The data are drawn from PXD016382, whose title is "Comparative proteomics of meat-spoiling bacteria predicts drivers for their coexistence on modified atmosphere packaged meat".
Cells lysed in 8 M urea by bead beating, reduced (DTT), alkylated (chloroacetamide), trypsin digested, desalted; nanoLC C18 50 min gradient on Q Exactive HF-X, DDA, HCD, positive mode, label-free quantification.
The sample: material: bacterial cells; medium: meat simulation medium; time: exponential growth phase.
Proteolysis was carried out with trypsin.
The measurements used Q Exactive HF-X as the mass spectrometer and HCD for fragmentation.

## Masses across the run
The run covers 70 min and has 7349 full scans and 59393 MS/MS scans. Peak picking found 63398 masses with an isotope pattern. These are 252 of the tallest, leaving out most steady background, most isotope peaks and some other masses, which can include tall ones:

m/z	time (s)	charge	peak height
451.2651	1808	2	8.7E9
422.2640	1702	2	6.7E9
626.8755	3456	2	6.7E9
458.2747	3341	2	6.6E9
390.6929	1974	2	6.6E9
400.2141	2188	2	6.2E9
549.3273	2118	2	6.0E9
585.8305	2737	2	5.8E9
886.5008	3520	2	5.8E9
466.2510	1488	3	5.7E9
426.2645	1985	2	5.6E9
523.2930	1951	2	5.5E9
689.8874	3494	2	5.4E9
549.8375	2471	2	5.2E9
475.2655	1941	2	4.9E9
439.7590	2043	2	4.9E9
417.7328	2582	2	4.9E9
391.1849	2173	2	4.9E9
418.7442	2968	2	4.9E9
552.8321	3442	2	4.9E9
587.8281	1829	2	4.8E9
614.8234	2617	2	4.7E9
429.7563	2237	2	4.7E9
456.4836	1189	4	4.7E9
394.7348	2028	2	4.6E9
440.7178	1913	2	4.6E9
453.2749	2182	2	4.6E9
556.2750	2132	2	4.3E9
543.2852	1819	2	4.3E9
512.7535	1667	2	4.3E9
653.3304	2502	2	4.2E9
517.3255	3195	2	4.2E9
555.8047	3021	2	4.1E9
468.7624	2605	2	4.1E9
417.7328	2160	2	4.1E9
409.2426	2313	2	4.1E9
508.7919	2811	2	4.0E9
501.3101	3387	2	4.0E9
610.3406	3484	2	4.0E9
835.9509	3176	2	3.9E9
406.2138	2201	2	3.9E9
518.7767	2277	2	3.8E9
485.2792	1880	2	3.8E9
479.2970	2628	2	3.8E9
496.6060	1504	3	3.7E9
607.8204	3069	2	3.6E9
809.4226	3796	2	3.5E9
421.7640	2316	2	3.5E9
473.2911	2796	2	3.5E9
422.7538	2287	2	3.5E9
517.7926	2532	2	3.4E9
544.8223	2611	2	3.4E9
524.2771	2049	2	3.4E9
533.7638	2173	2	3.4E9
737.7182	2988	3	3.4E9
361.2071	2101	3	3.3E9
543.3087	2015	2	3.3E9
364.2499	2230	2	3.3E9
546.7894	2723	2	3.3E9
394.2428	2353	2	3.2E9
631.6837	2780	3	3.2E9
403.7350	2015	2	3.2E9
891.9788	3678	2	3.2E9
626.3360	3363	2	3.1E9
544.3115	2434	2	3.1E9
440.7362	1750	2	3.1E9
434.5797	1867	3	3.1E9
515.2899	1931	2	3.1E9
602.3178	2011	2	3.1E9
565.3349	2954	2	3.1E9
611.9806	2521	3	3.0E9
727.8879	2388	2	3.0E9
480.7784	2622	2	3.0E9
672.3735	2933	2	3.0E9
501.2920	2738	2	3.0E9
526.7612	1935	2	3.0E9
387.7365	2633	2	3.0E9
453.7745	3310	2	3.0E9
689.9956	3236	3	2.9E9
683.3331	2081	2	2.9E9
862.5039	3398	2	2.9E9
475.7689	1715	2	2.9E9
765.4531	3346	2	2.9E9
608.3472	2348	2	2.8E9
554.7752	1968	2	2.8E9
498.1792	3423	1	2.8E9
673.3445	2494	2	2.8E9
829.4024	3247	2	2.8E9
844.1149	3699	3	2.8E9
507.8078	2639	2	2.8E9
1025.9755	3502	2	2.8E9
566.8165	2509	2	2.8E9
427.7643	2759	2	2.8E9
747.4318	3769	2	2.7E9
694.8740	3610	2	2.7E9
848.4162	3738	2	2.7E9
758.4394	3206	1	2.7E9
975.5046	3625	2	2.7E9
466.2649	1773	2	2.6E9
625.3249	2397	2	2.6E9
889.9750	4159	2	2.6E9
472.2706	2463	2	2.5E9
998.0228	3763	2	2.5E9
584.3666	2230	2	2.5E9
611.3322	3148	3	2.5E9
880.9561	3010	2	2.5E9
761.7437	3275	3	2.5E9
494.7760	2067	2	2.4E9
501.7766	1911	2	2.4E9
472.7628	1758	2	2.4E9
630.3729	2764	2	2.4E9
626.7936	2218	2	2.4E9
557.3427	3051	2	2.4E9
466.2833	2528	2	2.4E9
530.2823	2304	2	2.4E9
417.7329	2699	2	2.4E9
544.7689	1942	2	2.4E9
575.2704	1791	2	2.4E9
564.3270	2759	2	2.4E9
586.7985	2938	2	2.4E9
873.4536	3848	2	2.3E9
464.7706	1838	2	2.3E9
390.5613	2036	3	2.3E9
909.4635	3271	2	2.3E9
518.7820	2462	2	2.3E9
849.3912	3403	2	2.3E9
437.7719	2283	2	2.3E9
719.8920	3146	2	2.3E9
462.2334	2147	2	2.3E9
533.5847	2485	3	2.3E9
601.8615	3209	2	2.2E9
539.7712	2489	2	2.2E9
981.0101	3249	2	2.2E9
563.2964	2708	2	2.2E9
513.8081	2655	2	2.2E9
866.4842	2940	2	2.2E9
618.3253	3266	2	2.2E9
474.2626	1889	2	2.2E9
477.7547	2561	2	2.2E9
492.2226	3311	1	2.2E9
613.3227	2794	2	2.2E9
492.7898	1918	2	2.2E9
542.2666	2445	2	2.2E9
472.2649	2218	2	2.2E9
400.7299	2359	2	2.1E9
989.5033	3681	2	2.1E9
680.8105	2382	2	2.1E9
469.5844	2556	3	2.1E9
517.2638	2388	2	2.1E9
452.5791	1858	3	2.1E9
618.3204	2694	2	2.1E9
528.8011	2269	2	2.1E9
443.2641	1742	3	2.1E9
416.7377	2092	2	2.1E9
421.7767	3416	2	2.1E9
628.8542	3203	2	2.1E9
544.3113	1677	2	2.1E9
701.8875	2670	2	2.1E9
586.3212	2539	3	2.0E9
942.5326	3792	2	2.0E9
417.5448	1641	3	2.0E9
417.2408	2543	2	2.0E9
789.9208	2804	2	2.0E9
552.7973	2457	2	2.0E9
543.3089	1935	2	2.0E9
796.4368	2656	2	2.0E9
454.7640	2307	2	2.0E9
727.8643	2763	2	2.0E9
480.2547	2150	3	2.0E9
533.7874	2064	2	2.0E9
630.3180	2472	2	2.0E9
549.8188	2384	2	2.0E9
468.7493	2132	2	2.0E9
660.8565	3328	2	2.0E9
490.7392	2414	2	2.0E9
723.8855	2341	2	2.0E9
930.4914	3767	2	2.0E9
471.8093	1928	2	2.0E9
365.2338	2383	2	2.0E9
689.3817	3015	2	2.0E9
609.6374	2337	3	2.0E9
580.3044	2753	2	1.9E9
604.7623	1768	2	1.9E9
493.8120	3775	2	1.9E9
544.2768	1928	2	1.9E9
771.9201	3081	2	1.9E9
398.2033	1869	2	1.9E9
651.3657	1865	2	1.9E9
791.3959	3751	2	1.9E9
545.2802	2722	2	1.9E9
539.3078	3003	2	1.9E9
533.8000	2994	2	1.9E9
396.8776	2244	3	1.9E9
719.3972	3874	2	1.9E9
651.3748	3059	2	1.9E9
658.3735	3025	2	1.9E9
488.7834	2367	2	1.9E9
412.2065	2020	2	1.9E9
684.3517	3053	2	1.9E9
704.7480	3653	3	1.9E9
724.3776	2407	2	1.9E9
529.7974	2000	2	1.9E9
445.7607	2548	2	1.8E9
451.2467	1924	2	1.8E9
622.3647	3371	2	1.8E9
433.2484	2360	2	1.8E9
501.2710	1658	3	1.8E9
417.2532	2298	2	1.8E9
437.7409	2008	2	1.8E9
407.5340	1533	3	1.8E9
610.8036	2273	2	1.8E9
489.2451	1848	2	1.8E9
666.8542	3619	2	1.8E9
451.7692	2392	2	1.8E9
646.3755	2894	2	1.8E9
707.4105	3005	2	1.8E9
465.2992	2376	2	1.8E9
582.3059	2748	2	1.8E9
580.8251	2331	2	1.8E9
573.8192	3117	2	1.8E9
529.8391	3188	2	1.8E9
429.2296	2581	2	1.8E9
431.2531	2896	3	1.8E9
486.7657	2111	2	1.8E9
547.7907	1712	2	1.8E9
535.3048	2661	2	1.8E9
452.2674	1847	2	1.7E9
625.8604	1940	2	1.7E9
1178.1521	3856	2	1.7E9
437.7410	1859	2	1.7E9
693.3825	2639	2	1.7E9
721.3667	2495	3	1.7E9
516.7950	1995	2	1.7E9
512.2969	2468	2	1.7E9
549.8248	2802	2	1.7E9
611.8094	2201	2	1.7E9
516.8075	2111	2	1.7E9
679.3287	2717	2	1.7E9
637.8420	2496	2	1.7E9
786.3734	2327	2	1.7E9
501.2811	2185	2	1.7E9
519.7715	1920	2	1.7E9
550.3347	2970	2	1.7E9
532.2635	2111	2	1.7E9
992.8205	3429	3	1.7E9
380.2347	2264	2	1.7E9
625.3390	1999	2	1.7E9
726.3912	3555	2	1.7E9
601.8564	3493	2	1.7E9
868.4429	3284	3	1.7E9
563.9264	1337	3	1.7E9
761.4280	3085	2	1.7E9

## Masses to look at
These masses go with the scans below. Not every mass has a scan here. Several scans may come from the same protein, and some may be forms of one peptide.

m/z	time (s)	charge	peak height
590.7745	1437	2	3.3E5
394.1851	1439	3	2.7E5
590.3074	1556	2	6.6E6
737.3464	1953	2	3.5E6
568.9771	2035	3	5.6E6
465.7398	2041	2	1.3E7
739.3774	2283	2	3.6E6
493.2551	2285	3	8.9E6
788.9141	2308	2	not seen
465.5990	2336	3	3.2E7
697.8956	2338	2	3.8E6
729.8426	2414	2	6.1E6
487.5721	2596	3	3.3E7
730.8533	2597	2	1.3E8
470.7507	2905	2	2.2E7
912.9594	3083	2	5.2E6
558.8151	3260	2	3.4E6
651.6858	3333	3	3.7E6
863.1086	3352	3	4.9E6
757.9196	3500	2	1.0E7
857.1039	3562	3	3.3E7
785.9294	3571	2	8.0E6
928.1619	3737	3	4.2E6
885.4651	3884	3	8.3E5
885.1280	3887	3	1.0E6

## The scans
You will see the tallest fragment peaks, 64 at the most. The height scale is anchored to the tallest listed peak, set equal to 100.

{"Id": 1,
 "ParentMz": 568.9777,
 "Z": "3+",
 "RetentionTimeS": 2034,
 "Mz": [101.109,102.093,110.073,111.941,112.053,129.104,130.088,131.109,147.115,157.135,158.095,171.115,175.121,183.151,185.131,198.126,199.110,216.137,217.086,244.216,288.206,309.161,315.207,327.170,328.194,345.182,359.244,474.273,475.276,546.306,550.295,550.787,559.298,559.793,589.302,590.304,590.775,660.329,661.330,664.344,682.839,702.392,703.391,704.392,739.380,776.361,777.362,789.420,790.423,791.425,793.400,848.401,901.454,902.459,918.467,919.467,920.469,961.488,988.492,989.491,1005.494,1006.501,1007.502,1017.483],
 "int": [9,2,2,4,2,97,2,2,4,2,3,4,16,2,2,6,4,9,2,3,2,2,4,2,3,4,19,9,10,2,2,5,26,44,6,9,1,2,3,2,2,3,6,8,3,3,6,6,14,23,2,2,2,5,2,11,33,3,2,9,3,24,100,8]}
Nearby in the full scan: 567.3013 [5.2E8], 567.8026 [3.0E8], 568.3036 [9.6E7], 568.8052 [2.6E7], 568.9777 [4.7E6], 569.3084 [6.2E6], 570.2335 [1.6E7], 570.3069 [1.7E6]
Best hit: KVIAIYSHEGYEPAK (confidence 90%)
Labelled peaks: a1 (101.109), imm(H) (110.073), y1-H2O (129.104), y1-NH3 (130.088), y1 (147.115), y3 (315.207), y5-H2O (589.302), y10++ (590.775), y6 (664.344), y12++ (682.839), y13++ (739.380), y7-NH3 (776.361), y9 (1017.483)

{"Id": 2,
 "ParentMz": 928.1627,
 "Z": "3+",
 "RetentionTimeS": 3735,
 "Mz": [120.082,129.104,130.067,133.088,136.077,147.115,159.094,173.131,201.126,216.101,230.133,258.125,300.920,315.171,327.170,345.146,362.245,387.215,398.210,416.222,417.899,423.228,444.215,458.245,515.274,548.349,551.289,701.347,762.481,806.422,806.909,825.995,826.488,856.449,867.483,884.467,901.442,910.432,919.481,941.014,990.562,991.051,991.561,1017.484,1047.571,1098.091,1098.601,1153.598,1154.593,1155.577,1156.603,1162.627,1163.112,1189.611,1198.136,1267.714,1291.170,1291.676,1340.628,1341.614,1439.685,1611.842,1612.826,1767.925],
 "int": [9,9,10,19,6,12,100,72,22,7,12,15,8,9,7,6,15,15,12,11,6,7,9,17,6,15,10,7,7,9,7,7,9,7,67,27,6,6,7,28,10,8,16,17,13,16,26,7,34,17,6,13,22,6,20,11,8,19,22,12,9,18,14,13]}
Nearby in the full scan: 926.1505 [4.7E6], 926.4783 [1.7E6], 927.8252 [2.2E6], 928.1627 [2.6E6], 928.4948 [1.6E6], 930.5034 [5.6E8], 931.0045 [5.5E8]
Best hit: SIWAETNVIGVSQEIYNDTISVSKK isolated at M+1 (confidence 99%)
Labelled peaks: y1-H2O (129.104), imm(Y) (136.077), y1 (147.115), imm(W) (159.094), a2 (173.131), b2 (201.126), internal TN (216.101), internal WA-CO (230.133), internal WA (258.125), internal TNV (315.171), internal ETN (345.146), y3 (362.245), b3 (387.215), internal ETNV (444.215), b4 (458.245), y5 (548.349), y7 (762.481), y14++ (806.422), y16++ (884.467), b8 (901.442), y17++ (941.014), y18++ (990.562), y9 (991.561), y19++ (1047.571), y20++ (1098.091), y20++ M+1 (1098.601), b11-NH3 (1153.598), b11-NH3 M+1 (1154.593), y21++ (1162.627), y22-NH3++ (1189.611), y22++ (1198.136), y11 (1267.714), y23++ (1291.170), y23++ M+1 (1291.676), y14 (1611.842), y16 (1767.925)

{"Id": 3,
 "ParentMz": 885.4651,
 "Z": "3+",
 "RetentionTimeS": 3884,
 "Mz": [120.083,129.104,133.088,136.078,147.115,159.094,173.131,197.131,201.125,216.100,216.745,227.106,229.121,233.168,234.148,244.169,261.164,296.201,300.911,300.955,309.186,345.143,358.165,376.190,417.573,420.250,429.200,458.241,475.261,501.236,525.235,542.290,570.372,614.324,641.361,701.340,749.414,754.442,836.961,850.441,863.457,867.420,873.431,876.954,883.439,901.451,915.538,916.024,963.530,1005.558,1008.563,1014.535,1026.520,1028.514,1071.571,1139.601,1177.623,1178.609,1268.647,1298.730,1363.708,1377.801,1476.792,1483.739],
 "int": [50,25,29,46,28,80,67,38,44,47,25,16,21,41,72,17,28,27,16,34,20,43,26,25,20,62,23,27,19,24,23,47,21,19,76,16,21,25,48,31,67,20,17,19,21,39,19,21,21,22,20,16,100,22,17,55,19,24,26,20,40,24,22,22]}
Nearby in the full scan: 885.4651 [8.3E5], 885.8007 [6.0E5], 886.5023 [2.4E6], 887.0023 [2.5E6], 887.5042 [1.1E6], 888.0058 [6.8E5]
Best hit: SIWAETNVIGVSQEIYNDTISVSK isolated at M+1 (confidence 99%)
Labelled peaks: y1-H2O (129.104), imm(Y) (136.078), y1 (147.115), imm(W) (159.094), a2 (173.131), b2 (201.125), y2 (234.148), y6-NH3++ (309.186), internal ETN (345.143), y4 (420.250), b4 (458.241), y7 (749.414), y8 (863.457), y16++ (876.954), b8-H2O (883.439), b8 (901.451), b9 (1014.535), y9 (1026.520), b10 (1071.571), y10 (1139.601), y11 (1268.647), y13 (1483.739)

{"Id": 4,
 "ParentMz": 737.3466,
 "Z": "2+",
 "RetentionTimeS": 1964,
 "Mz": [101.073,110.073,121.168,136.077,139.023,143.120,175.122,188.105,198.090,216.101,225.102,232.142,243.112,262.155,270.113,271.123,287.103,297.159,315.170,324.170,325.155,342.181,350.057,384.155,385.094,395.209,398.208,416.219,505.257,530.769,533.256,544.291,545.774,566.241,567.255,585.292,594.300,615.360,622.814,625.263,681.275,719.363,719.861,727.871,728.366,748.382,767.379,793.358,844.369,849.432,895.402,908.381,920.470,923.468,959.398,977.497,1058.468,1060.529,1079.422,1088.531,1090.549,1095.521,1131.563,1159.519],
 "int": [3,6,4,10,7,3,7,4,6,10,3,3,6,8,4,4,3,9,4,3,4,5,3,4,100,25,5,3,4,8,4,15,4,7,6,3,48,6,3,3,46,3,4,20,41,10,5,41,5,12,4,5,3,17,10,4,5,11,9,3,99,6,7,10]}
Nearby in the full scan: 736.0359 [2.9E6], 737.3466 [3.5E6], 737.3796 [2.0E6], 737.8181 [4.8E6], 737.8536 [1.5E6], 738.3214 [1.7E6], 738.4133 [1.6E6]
Best hit: NTVTVDSYGSGM(ox)AR (confidence 90%)
Labelled peaks: imm(Y) (136.077), y1 (175.122), a2 (188.105), b2-H2O (198.090), b2 (216.101), b3-H2O (297.159), b3 (315.170), b4-H2O (398.208), b4 (416.219), y8 (844.369), y9-CH4SO (895.402), y9 (959.398), y10 (1058.468), y11-CH4SO (1095.521), y11 (1159.519)

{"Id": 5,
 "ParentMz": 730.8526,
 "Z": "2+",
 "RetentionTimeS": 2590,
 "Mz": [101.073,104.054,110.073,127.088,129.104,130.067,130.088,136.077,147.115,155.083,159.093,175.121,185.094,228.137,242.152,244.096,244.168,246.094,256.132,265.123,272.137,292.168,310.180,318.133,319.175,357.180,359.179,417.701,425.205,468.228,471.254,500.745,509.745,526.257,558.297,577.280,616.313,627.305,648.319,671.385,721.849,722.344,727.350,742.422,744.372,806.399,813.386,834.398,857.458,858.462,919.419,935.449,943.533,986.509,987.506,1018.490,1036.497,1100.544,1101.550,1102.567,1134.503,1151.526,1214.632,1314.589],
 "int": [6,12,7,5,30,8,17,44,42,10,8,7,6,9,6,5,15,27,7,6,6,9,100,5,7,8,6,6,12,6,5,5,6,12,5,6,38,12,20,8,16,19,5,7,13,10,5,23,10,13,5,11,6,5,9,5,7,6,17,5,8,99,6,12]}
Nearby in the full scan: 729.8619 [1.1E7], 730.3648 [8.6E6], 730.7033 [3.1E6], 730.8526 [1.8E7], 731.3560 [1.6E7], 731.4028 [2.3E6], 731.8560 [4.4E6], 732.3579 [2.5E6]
Best hit: RDFASAWTTDYK (confidence 99%)
Labelled peaks: y1-H2O (129.104), y1-NH3 (130.088), imm(Y) (136.077), y1 (147.115), imm(W) (159.093), b2 (272.137), y2-H2O (292.168), y2 (310.180), internal TTD (318.133), b7++ (417.701), y3 (425.205), b8++ (468.228), b9-H2O++ (509.745), y4 (526.257), b5 (577.280), y5 (627.305), b6 (648.319), precursor-H2O++ (721.849), precursor-NH3++ (722.344), a7 (806.399), y6 (813.386), b7 (834.398), b8 (935.449), b9-H2O (1018.490), b9 (1036.497), b10-NH3 (1134.503), b10 (1151.526), b11 (1314.589)
Another precursor seems to contribute: MNLNELQPAEGSR, charge 2, m/z 729.86; its peaks: y1 (175.121), b2 (246.094), y3 (319.175), b3 (359.179), y6 (616.313), y7 (744.372), y8 (857.458), y9 (986.509), y10 (1100.544)

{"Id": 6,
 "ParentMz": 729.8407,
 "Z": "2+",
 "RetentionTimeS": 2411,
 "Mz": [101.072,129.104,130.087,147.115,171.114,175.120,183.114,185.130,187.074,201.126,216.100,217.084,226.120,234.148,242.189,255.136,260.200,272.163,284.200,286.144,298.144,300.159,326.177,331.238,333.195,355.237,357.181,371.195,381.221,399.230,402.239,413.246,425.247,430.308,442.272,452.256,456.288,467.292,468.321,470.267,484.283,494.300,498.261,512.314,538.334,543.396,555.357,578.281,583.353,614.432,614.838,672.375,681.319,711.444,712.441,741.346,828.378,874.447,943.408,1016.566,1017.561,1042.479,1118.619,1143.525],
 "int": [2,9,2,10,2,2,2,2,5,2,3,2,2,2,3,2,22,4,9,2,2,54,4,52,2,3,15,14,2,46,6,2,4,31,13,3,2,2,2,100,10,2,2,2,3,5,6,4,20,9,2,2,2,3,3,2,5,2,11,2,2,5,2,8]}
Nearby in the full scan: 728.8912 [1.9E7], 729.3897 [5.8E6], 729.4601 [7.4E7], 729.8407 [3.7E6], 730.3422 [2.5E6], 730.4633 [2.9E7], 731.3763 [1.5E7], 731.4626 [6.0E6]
Best hit: N(deam)TVTVDSYGSGMAR (confidence 85%)
Labelled peaks: y1 (175.120), b2 (217.084), b3-H2O (298.144), b5-H2O (498.261), y6 (578.281), y7 (741.346), y8 (828.378), y9 (943.408), y10 (1042.479), y11 (1143.525)

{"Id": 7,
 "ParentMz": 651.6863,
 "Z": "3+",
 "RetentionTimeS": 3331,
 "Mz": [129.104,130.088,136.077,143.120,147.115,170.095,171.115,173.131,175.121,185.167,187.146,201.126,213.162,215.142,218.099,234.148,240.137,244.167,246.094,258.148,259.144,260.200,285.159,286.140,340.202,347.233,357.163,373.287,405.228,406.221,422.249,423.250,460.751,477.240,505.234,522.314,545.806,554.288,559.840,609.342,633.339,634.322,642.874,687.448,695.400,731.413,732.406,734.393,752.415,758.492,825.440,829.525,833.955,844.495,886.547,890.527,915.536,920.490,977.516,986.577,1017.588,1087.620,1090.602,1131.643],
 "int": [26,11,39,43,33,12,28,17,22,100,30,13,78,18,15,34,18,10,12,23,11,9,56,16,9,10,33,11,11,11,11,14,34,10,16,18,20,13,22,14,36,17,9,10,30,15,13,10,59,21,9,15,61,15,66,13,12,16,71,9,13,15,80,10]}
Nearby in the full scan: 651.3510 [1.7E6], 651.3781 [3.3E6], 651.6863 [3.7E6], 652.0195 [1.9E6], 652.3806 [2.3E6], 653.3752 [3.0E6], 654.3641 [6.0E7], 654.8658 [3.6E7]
Best hit: N(deam)GIYNGVDLRPEYLLSK isolated at M+1 (confidence 85%)
Labelled peaks: y1-H2O (129.104), y1-NH3 (130.088), imm(Y) (136.077), y1 (147.115), y2 (234.148), a3 (258.148), b3 (286.140), y3 (347.233), y9++ (559.840), y12++ (695.400), y14-NH3++ (825.440), y14++ (833.955)

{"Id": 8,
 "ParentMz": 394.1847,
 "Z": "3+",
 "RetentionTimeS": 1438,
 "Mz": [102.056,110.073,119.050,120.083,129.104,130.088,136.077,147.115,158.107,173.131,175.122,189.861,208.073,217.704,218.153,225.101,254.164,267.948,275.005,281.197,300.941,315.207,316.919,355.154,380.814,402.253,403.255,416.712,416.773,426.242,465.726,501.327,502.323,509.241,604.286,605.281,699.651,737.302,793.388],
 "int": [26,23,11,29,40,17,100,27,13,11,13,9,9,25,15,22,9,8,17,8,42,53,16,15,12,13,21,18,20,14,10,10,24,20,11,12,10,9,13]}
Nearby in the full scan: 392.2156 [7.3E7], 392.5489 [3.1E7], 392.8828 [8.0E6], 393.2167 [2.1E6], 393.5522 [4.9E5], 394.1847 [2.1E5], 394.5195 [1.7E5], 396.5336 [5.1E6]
Best hit: YSHEGYEPAK (confidence 99%)
Labelled peaks: imm(E) (102.056), imm(H) (110.073), y1-H2O (129.104), y1-NH3 (130.088), imm(Y) (136.077), y1 (147.115), y3++ (158.107), y2 (218.153), internal SH (225.101), y3 (315.207), y4-H2O (426.242), y8++ (465.726), y9++ (509.241), b6 (737.302), y7 (793.388)

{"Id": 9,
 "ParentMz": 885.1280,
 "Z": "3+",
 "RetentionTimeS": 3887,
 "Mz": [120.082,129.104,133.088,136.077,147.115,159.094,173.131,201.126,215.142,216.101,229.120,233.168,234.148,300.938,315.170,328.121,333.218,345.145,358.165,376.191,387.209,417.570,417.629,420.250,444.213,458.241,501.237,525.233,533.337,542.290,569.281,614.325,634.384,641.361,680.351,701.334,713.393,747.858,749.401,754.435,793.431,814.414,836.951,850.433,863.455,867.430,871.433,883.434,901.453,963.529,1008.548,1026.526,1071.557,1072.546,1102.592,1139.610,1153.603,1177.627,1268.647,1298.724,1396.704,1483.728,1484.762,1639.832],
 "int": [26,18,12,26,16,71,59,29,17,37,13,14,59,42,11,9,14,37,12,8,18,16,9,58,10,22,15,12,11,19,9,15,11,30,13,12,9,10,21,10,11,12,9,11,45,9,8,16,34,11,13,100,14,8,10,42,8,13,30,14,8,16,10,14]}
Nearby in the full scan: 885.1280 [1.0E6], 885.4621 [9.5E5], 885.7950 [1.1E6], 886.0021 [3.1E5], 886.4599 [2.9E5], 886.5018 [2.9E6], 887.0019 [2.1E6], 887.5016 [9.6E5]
Best hit: SIWAETNVIGVSQEIYNDTISVSK (confidence 99%)
Labelled peaks: y1-H2O (129.104), imm(Y) (136.077), y1 (147.115), imm(W) (159.094), a2 (173.131), b2 (201.126), internal TI (215.142), internal TN (216.101), y2 (234.148), internal TNV (315.170), y3 (333.218), internal ETN (345.145), b3 (387.209), y4 (420.250), internal ETNV (444.213), b4 (458.241), y5 (533.337), b5-H2O (569.281), y6 (634.384), y7 (749.401), y8 (863.455), b8-H2O (883.434), b8 (901.453), y9 (1026.526), b10 (1071.557), y10 (1139.610), b11-NH3 (1153.603), y11 (1268.647), y12 (1396.704), y13 (1483.728), y15 (1639.832)

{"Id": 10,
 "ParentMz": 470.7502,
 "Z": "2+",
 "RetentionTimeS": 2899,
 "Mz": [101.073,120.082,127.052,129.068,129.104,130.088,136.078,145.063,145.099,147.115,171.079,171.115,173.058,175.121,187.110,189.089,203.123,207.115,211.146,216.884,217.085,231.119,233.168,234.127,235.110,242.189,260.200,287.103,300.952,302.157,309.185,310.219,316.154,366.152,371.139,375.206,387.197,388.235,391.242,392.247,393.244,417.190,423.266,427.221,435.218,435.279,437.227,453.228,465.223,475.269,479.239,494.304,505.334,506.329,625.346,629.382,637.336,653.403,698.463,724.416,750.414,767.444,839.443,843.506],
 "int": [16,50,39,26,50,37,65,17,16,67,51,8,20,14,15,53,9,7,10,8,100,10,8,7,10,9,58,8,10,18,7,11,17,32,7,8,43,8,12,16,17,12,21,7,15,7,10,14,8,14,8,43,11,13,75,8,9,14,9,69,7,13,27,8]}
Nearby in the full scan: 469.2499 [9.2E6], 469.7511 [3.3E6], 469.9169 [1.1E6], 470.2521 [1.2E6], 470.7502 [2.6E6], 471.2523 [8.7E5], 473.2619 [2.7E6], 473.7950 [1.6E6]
Best hit: TDVMAYLK (confidence 99%)
Labelled peaks: y1-H2O (129.104), y1-NH3 (130.088), imm(Y) (136.078), y1 (147.115), a2 (189.089), internal VM-CO (203.123), internal AY-CO (207.115), b2 (217.085), internal VM (231.119), internal AY (235.110), y2-H2O (242.189), y2 (260.200), internal VMA (302.157), b3 (316.154), internal MAY (366.152), y3 (423.266), internal VMAY (465.223), internal MAYL (479.239), y4 (494.304), y5 (625.346), y6 (724.416), y7 (839.443)

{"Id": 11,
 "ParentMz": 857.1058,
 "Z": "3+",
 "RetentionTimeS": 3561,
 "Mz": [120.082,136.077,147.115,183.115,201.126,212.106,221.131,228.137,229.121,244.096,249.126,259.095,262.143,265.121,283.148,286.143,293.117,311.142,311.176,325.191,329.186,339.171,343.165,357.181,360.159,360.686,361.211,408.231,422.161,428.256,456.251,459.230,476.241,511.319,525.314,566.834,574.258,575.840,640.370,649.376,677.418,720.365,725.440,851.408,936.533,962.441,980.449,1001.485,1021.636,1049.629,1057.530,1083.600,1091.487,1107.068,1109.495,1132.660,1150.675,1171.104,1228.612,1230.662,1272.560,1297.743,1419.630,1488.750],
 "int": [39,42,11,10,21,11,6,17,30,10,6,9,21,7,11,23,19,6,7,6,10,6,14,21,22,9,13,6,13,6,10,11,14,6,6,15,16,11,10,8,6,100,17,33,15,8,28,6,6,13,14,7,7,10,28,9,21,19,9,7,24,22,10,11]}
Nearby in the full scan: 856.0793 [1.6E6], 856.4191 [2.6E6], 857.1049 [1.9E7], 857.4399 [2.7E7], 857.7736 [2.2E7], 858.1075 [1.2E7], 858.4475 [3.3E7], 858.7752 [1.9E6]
Best hit: LDGAVLRPNITFYEEMPFDVDK (confidence 99%)
Labelled peaks: imm(F) (120.082), imm(Y) (136.077), y1 (147.115), a2 (201.126), internal PN (212.106), internal TF-CO (221.131), internal NI (228.137), b2 (229.121), internal DGA (244.096), internal TF (249.126), internal EE (259.095), y2 (262.143), internal YE-CO (265.121), internal FY-CO (283.148), b3 (286.143), internal YE (293.117), internal FY (311.142), internal PNI (325.191), a4 (329.186), b4-H2O (339.171), internal DGAV (343.165), b4 (357.181), internal PFD (360.159), y6++ (360.686), y3 (361.211), internal YEE (422.161), a5 (428.256), b5 (456.251), internal PFDV (459.230), y4 (476.241), b10++ (525.314), b11-H2O++ (566.834), internal PFDVD (574.258), b11++ (575.840), b12-H2O++ (640.370), b12++ (649.376), y6 (720.365), b7 (725.440), y7 (851.408), b9 (936.533), y8-H2O (962.441), y8 (980.449), b10 (1049.629), y17++ (1057.530), y9-H2O (1091.487), y18++ (1107.068), y9 (1109.495), b11-H2O (1132.660), b11 (1150.675), y20++ (1171.104), y21++ (1228.612), y10 (1272.560), b12 (1297.743), y11 (1419.630)

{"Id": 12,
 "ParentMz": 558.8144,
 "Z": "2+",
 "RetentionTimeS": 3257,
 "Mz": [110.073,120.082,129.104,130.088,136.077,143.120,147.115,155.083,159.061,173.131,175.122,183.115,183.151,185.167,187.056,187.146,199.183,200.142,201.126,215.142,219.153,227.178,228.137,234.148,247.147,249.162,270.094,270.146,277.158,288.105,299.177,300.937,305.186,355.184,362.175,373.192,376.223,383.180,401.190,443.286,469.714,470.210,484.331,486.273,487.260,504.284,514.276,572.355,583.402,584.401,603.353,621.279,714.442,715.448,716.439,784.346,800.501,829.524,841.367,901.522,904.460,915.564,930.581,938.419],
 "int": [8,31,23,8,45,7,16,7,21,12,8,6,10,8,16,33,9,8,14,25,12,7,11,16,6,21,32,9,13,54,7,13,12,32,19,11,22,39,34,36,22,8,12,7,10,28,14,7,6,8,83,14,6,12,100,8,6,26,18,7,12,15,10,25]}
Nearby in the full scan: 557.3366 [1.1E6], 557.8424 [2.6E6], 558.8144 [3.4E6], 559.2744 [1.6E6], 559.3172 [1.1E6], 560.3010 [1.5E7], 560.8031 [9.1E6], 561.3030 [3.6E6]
Best hit: (ac)-MNIGIIGATGK (confidence 55%) / (ac)-MNIIGIGATGK (confidence 10%)
These differ by one swap of neighbours.
Labelled peaks (top candidate): y1-H2O (129.104), y1-NH3 (130.088), y1 (147.115), b2-H2O (270.094), b2 (288.105), y3 (305.186), a3 (373.192), y4 (376.223), b3-H2O (383.180), b3 (401.190), y8 (716.439), y9 (829.524)

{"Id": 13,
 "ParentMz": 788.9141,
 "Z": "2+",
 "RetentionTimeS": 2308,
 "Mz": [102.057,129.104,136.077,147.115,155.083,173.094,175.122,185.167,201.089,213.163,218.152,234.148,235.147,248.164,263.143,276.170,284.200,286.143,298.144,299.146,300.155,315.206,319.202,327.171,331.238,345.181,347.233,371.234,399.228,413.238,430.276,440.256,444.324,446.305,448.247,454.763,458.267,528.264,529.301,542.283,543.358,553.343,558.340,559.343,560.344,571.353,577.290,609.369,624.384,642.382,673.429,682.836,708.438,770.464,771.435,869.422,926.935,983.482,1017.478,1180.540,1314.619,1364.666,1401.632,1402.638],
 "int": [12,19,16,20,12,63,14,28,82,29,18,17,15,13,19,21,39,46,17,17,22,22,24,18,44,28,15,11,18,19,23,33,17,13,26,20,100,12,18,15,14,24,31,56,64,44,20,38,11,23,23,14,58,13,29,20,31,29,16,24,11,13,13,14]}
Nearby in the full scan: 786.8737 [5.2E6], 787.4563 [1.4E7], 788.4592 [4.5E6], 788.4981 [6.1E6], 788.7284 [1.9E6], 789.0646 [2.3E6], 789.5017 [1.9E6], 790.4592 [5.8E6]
Against scan 1, this peptide measures about 128.10 Da lighter. Recurring here: that scan's y1, y3, y9 and y12++.
Best hit: VIAIYSHEGYEPAK (confidence 99%)
Labelled peaks: imm(E) (102.057), y1-H2O (129.104), imm(Y) (136.077), y1 (147.115), a2 (185.167), b2 (213.163), y2 (218.152), b3 (284.200), y3 (315.206), b8-H2O++ (448.247), y12++ (682.836), y9 (1017.478), y10 (1180.540), y12 (1364.666)

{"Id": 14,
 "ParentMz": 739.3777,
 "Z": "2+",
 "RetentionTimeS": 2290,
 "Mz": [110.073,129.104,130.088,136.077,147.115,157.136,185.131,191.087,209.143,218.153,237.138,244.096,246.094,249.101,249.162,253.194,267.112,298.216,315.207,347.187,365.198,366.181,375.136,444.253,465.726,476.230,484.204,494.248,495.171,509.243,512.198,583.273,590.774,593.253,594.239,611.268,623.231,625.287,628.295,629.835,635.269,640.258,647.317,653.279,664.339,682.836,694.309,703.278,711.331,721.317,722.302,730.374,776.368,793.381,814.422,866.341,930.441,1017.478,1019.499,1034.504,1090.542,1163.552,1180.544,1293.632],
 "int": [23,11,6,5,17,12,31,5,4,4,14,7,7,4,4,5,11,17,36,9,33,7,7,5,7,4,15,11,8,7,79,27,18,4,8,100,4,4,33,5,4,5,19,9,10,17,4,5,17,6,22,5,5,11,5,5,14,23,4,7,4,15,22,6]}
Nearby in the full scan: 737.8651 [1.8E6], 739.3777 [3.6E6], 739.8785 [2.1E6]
Compared with scan 13, the neutral mass is about 99.07 Da lighter. Recurring here: scan 13's y1, y2, y3, y9, y10 and y12++. Moved by the same mass: that scan's b3 to 185.131 (b2 here).
Best hit: IAIYSHEGYEPAK (confidence 99%)
Labelled peaks: imm(H) (110.073), y1-H2O (129.104), y1-NH3 (130.088), imm(Y) (136.077), y1 (147.115), a2 (157.136), b2 (185.131), y2 (218.153), b3 (298.216), y3 (315.207), y4 (444.253), y8++ (465.726), y9++ (509.243), y10++ (590.774), y11++ (647.317), y6 (664.339), y12++ (682.836), precursor-H2O++ (730.374), y7 (793.381), b7 (814.422), y8 (930.441), y9 (1017.478), b9 (1034.504), b10 (1163.552), y10 (1180.544), y11 (1293.632)

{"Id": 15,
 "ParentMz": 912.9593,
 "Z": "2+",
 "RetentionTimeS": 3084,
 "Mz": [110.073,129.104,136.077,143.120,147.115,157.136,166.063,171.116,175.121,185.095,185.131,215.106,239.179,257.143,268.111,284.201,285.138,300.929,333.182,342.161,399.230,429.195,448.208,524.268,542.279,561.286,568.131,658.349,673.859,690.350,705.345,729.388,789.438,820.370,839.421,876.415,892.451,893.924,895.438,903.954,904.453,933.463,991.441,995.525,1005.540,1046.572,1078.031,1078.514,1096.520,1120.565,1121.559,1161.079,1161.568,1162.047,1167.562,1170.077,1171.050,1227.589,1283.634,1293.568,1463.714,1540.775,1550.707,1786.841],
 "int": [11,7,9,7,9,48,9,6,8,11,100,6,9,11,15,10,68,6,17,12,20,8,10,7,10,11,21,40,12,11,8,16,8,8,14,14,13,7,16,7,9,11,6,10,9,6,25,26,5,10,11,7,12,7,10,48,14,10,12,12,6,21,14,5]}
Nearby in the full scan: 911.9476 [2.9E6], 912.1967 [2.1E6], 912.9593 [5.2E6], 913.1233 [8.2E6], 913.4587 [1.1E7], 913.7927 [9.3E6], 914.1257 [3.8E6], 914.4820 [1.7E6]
Best hit: FHGSLYDIYAPIDGEK (confidence 99%)
Labelled peaks: imm(H) (110.073), y1-H2O (129.104), imm(Y) (136.077), y1 (147.115), a2 (257.143), b2 (285.138), y3 (333.182), b3 (342.161), b4 (429.195), y4 (448.208), b5-H2O (524.268), b5 (542.279), y6 (658.349), y12-NH3++ (690.350), b6 (705.345), y7 (729.388), b7 (820.370), y15++ (839.421), y8 (892.451), precursor-H2O++ (903.954), precursor-H2O++ M+1 (904.453), b8 (933.463), y9 (1005.540), b9-H2O (1078.514), b9 (1096.520), y10 (1120.565), y10 M+1 (1121.559), b10 (1167.562), y11 (1283.634), y14 (1540.775)

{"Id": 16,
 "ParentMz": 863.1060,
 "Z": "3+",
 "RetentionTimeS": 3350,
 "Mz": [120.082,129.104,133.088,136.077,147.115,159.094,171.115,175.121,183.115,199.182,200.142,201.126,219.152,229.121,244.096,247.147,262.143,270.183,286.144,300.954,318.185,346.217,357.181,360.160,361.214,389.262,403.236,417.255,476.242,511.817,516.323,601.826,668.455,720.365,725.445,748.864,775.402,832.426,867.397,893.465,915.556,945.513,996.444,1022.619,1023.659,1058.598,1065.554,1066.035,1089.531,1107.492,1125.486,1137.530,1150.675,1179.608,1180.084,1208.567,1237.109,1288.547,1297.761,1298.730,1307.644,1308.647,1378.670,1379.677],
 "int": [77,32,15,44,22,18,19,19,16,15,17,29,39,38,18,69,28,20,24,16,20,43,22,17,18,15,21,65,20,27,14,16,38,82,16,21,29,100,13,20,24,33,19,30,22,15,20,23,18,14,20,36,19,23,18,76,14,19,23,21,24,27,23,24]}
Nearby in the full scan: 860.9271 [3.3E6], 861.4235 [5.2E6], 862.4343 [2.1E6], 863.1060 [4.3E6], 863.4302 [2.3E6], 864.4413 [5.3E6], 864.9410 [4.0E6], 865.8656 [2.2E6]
Best hit: LDGAVLRPNITFYEEM(ox)PFDVDK isolated at M+2 (confidence 98%)
Labelled peaks: imm(F) (120.082), y1-H2O (129.104), imm(Y) (136.077), y1 (147.115), a2 (201.126), b2 (229.121), internal DGA (244.096), y2 (262.143), b3 (286.144), b4 (357.181), internal PFD (360.160), y3 (361.214), b8-NH3++ (403.236), y4 (476.242), y6 (720.365), b7 (725.445), y7 (867.397), y8 (996.444), y9-H2O (1107.492), y9 (1125.486), b11 (1150.675), y10 (1288.547), b12 (1297.761)

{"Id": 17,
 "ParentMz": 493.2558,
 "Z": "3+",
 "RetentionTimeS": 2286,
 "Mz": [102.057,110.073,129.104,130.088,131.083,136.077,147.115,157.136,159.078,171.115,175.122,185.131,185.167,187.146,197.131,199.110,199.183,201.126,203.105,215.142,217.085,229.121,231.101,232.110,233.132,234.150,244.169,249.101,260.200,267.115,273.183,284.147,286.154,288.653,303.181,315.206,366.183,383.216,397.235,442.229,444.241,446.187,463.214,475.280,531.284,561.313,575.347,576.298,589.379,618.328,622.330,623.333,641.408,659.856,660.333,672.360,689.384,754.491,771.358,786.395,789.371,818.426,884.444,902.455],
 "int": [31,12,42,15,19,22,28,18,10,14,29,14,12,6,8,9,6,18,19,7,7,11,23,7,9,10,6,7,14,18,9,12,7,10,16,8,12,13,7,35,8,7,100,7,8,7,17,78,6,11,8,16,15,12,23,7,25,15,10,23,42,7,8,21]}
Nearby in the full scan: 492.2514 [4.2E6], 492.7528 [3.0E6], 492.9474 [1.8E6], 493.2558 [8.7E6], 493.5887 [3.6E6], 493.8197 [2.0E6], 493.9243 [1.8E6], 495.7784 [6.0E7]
Best hit: IAIYSHEGYEPAK (confidence 45%)
Labelled peaks: imm(E) (102.057), imm(H) (110.073), y1-H2O (129.104), y1-NH3 (130.088), imm(Y) (136.077), y1 (147.115), a2 (157.136), b2 (185.131), y2-NH3 (201.126), y3 (315.206), y4 (444.241)

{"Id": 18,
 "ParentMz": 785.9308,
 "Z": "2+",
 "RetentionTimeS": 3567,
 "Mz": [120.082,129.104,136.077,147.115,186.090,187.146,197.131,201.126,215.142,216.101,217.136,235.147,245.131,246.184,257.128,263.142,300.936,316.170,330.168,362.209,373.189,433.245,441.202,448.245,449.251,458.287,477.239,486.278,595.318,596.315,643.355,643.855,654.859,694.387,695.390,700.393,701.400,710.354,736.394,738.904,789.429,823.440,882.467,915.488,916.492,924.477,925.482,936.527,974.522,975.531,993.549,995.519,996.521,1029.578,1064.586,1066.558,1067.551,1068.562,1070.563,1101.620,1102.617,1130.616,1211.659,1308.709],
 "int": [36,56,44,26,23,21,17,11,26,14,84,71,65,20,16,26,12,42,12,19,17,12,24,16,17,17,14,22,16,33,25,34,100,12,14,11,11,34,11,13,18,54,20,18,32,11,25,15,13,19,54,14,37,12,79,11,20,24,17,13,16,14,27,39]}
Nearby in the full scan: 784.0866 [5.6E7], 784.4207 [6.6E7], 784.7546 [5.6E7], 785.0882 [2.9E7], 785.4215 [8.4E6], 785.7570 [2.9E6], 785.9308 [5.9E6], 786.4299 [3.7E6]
Best hit: VYPFAGLLNYANTK (confidence 99%)
Labelled peaks: imm(F) (120.082), y1-H2O (129.104), imm(Y) (136.077), y1 (147.115), internal AN (186.090), internal NT (216.101), a2 (235.147), b2-H2O (245.131), b2 (263.142), internal PFA (316.170), y3 (362.209), internal PFAG (373.189), y4 (433.245), internal PFAGL (486.278), y5 (596.315), y12++ (654.859), y6 (710.354), y13++ (736.394), y7 (823.440), y8 (936.527), b9 (975.531), y9 (993.549), y10 (1064.586), y11 (1211.659), y12 (1308.709)

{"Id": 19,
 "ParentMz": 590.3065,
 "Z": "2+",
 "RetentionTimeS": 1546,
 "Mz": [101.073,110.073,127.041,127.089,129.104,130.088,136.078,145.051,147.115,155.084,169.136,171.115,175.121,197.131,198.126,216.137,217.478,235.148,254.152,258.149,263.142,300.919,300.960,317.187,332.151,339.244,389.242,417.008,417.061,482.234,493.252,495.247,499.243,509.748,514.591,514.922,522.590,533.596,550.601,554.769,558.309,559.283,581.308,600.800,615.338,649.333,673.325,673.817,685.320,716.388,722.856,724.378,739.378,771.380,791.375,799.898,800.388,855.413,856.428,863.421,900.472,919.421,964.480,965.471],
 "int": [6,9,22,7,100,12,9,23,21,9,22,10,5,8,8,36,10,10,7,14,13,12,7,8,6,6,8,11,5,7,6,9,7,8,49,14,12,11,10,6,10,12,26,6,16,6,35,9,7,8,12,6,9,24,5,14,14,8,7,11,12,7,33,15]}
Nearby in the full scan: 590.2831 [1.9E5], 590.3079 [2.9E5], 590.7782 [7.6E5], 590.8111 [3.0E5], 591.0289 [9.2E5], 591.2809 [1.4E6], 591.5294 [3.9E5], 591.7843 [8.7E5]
Best hit: SKTM(ox)TPELEK (confidence 99%)
Labelled peaks: y1-H2O (129.104), y1-NH3 (130.088), y1 (147.115), b2-H2O (198.126), b2 (216.137), y2-H2O (258.149), b3 (317.187), y3 (389.242), precursor-CH4SO++ (558.309), precursor-H2O++ (581.308), y5 (615.338), y6 (716.388), b7 (791.375), y7 (863.421), y8 (964.480)

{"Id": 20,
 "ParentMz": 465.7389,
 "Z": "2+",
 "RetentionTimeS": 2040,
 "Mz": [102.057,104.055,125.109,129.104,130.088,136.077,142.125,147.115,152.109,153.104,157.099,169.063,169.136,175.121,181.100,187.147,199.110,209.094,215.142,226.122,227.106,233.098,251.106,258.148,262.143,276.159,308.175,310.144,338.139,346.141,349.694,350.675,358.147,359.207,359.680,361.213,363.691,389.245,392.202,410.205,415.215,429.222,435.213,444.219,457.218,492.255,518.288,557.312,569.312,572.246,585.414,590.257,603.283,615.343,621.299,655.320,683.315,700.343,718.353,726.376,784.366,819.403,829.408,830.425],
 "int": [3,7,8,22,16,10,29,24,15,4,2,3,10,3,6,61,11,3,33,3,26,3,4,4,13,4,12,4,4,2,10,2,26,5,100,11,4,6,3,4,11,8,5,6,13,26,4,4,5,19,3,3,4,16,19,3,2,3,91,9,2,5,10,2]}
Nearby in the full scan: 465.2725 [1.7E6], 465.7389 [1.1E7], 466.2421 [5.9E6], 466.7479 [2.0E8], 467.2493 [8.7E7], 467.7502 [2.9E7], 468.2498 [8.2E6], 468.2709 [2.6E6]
Relative to scan 19, this peptide measures about 249.14 Da lighter. Shared peaks include that scan's y1, y3 and y5.
Best hit: TMT(-h2o)PELEK (confidence 90%)
Labelled peaks: imm(E) (102.057), imm(M) (104.055), y1-H2O (129.104), y1-NH3 (130.088), y1 (147.115), b2 (233.098), y2-H2O (258.148), y2 (276.159), y5++ (308.175), y6++ (349.694), y3 (389.245), y7++ (415.215), y4 (518.288), y5 (615.343), b6 (655.320), b7 (784.366)

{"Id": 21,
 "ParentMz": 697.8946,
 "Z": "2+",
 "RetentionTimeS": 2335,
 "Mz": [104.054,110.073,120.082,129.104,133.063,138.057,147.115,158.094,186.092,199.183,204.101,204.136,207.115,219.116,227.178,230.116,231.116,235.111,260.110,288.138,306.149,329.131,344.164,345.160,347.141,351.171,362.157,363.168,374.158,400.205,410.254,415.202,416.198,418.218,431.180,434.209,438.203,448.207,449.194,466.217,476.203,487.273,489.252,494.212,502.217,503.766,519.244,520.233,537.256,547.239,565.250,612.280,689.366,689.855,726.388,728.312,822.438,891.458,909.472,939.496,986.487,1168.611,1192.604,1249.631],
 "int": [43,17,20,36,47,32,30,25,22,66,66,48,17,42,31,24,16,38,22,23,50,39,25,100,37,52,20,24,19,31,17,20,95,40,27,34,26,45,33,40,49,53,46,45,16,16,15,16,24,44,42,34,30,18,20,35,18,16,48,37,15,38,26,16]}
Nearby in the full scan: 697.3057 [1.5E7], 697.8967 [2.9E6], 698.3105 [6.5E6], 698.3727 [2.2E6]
Best hit: IITQNVDDLHVK (confidence 90%)
Labelled peaks: imm(H) (110.073), y1-H2O (129.104), y1 (147.115), a2 (199.183), b2 (227.178), y6 (726.388), y8 (939.496), y10 (1168.611)

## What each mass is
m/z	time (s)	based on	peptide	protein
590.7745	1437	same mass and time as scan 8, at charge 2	YSHEGYEPAK	PhnD/SsuA/transferrin family substrate-binding protein (A0A9Q3SWY1)
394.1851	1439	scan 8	YSHEGYEPAK	PhnD/SsuA/transferrin family substrate-binding protein (A0A9Q3SWY1)
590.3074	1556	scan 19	SKTM(ox)TPELEK	PhnD/SsuA/transferrin family substrate-binding protein (A0A9Q3SWY1)
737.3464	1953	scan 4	NTVTVDSYGSGM(ox)AR	PhnD/SsuA/transferrin family substrate-binding protein (A0A9Q3SWY1)
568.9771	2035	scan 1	KVIAIYSHEGYEPAK	PhnD/SsuA/transferrin family substrate-binding protein (A0A9Q3SWY1)
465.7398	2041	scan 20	TMT(-h2o)PELEK	PhnD/SsuA/transferrin family substrate-binding protein (A0A9Q3SWY1)
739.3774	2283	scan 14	IAIYSHEGYEPAK	PhnD/SsuA/transferrin family substrate-binding protein (A0A9Q3SWY1)
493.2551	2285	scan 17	IAIYSHEGYEPAK (only a guess)	PhnD/SsuA/transferrin family substrate-binding protein (A0A9Q3SWY1), if the peptide is right
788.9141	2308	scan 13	VIAIYSHEGYEPAK	PhnD/SsuA/transferrin family substrate-binding protein (A0A9Q3SWY1)
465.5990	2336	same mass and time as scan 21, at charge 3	IITQNVDDLHVK	protein acetyllysine N-acetyltransferase (A0A9Q3SZ70)
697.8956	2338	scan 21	IITQNVDDLHVK	protein acetyllysine N-acetyltransferase (A0A9Q3SZ70)
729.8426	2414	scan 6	N(deam)TVTVDSYGSGMAR	PhnD/SsuA/transferrin family substrate-binding protein (A0A9Q3SWY1)
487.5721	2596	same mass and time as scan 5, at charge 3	RDFASAWTTDYK	PhnD/SsuA/transferrin family substrate-binding protein (A0A9Q3SWY1)
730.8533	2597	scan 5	RDFASAWTTDYK	PhnD/SsuA/transferrin family substrate-binding protein (A0A9Q3SWY1)
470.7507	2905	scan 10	TDVMAYLK	protein acetyllysine N-acetyltransferase (A0A9Q3SZ70)
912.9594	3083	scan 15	FHGSLYDIYAPIDGEK	protein acetyllysine N-acetyltransferase (A0A9Q3SZ70)
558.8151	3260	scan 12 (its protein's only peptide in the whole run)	(ac)-MNIGIIGATGK (uncertain)	NAD(P)H-binding protein (A0A9Q3SUH2), if the peptide is right (rests on one peptide)
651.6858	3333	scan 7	N(deam)GIYNGVDLRPEYLLSK isolated at M+1	protein acetyllysine N-acetyltransferase (A0A9Q3SZ70)
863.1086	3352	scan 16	LDGAVLRPNITFYEEM(ox)PFDVDK isolated at M+2	protein acetyllysine N-acetyltransferase (A0A9Q3SZ70)
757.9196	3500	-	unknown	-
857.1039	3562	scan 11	LDGAVLRPNITFYEEMPFDVDK	protein acetyllysine N-acetyltransferase (A0A9Q3SZ70)
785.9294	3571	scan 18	VYPFAGLLNYANTK	protein acetyllysine N-acetyltransferase (A0A9Q3SZ70)
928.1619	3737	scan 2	SIWAETNVIGVSQEIYNDTISVSKK isolated at M+1	PhnD/SsuA/transferrin family substrate-binding protein (A0A9Q3SWY1)
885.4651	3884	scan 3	SIWAETNVIGVSQEIYNDTISVSK isolated at M+1	PhnD/SsuA/transferrin family substrate-binding protein (A0A9Q3SWY1)
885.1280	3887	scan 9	SIWAETNVIGVSQEIYNDTISVSK	PhnD/SsuA/transferrin family substrate-binding protein (A0A9Q3SWY1)

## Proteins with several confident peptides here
- Scans 1, 2, 3, 4, 5, 6, 8, 9, 13, 14, 19 and 20: 10 peptides of PhnD/SsuA/transferrin family substrate-binding protein (C122C_0268, A0A9Q3SWY1). These scans cover residues 219-232, 249-260, 264-298 and 315-329 of its 348 residues. Scan 17 may belong here too.
- Scans 7, 10, 11, 15, 16, 18 and 21: 6 peptides of protein acetyllysine N-acetyltransferase (C122C_0767, A0A9Q3SZ70). These scans cover residues 38-54, 97-108, 119-142, 147-168 and 188-201 of its 234 residues.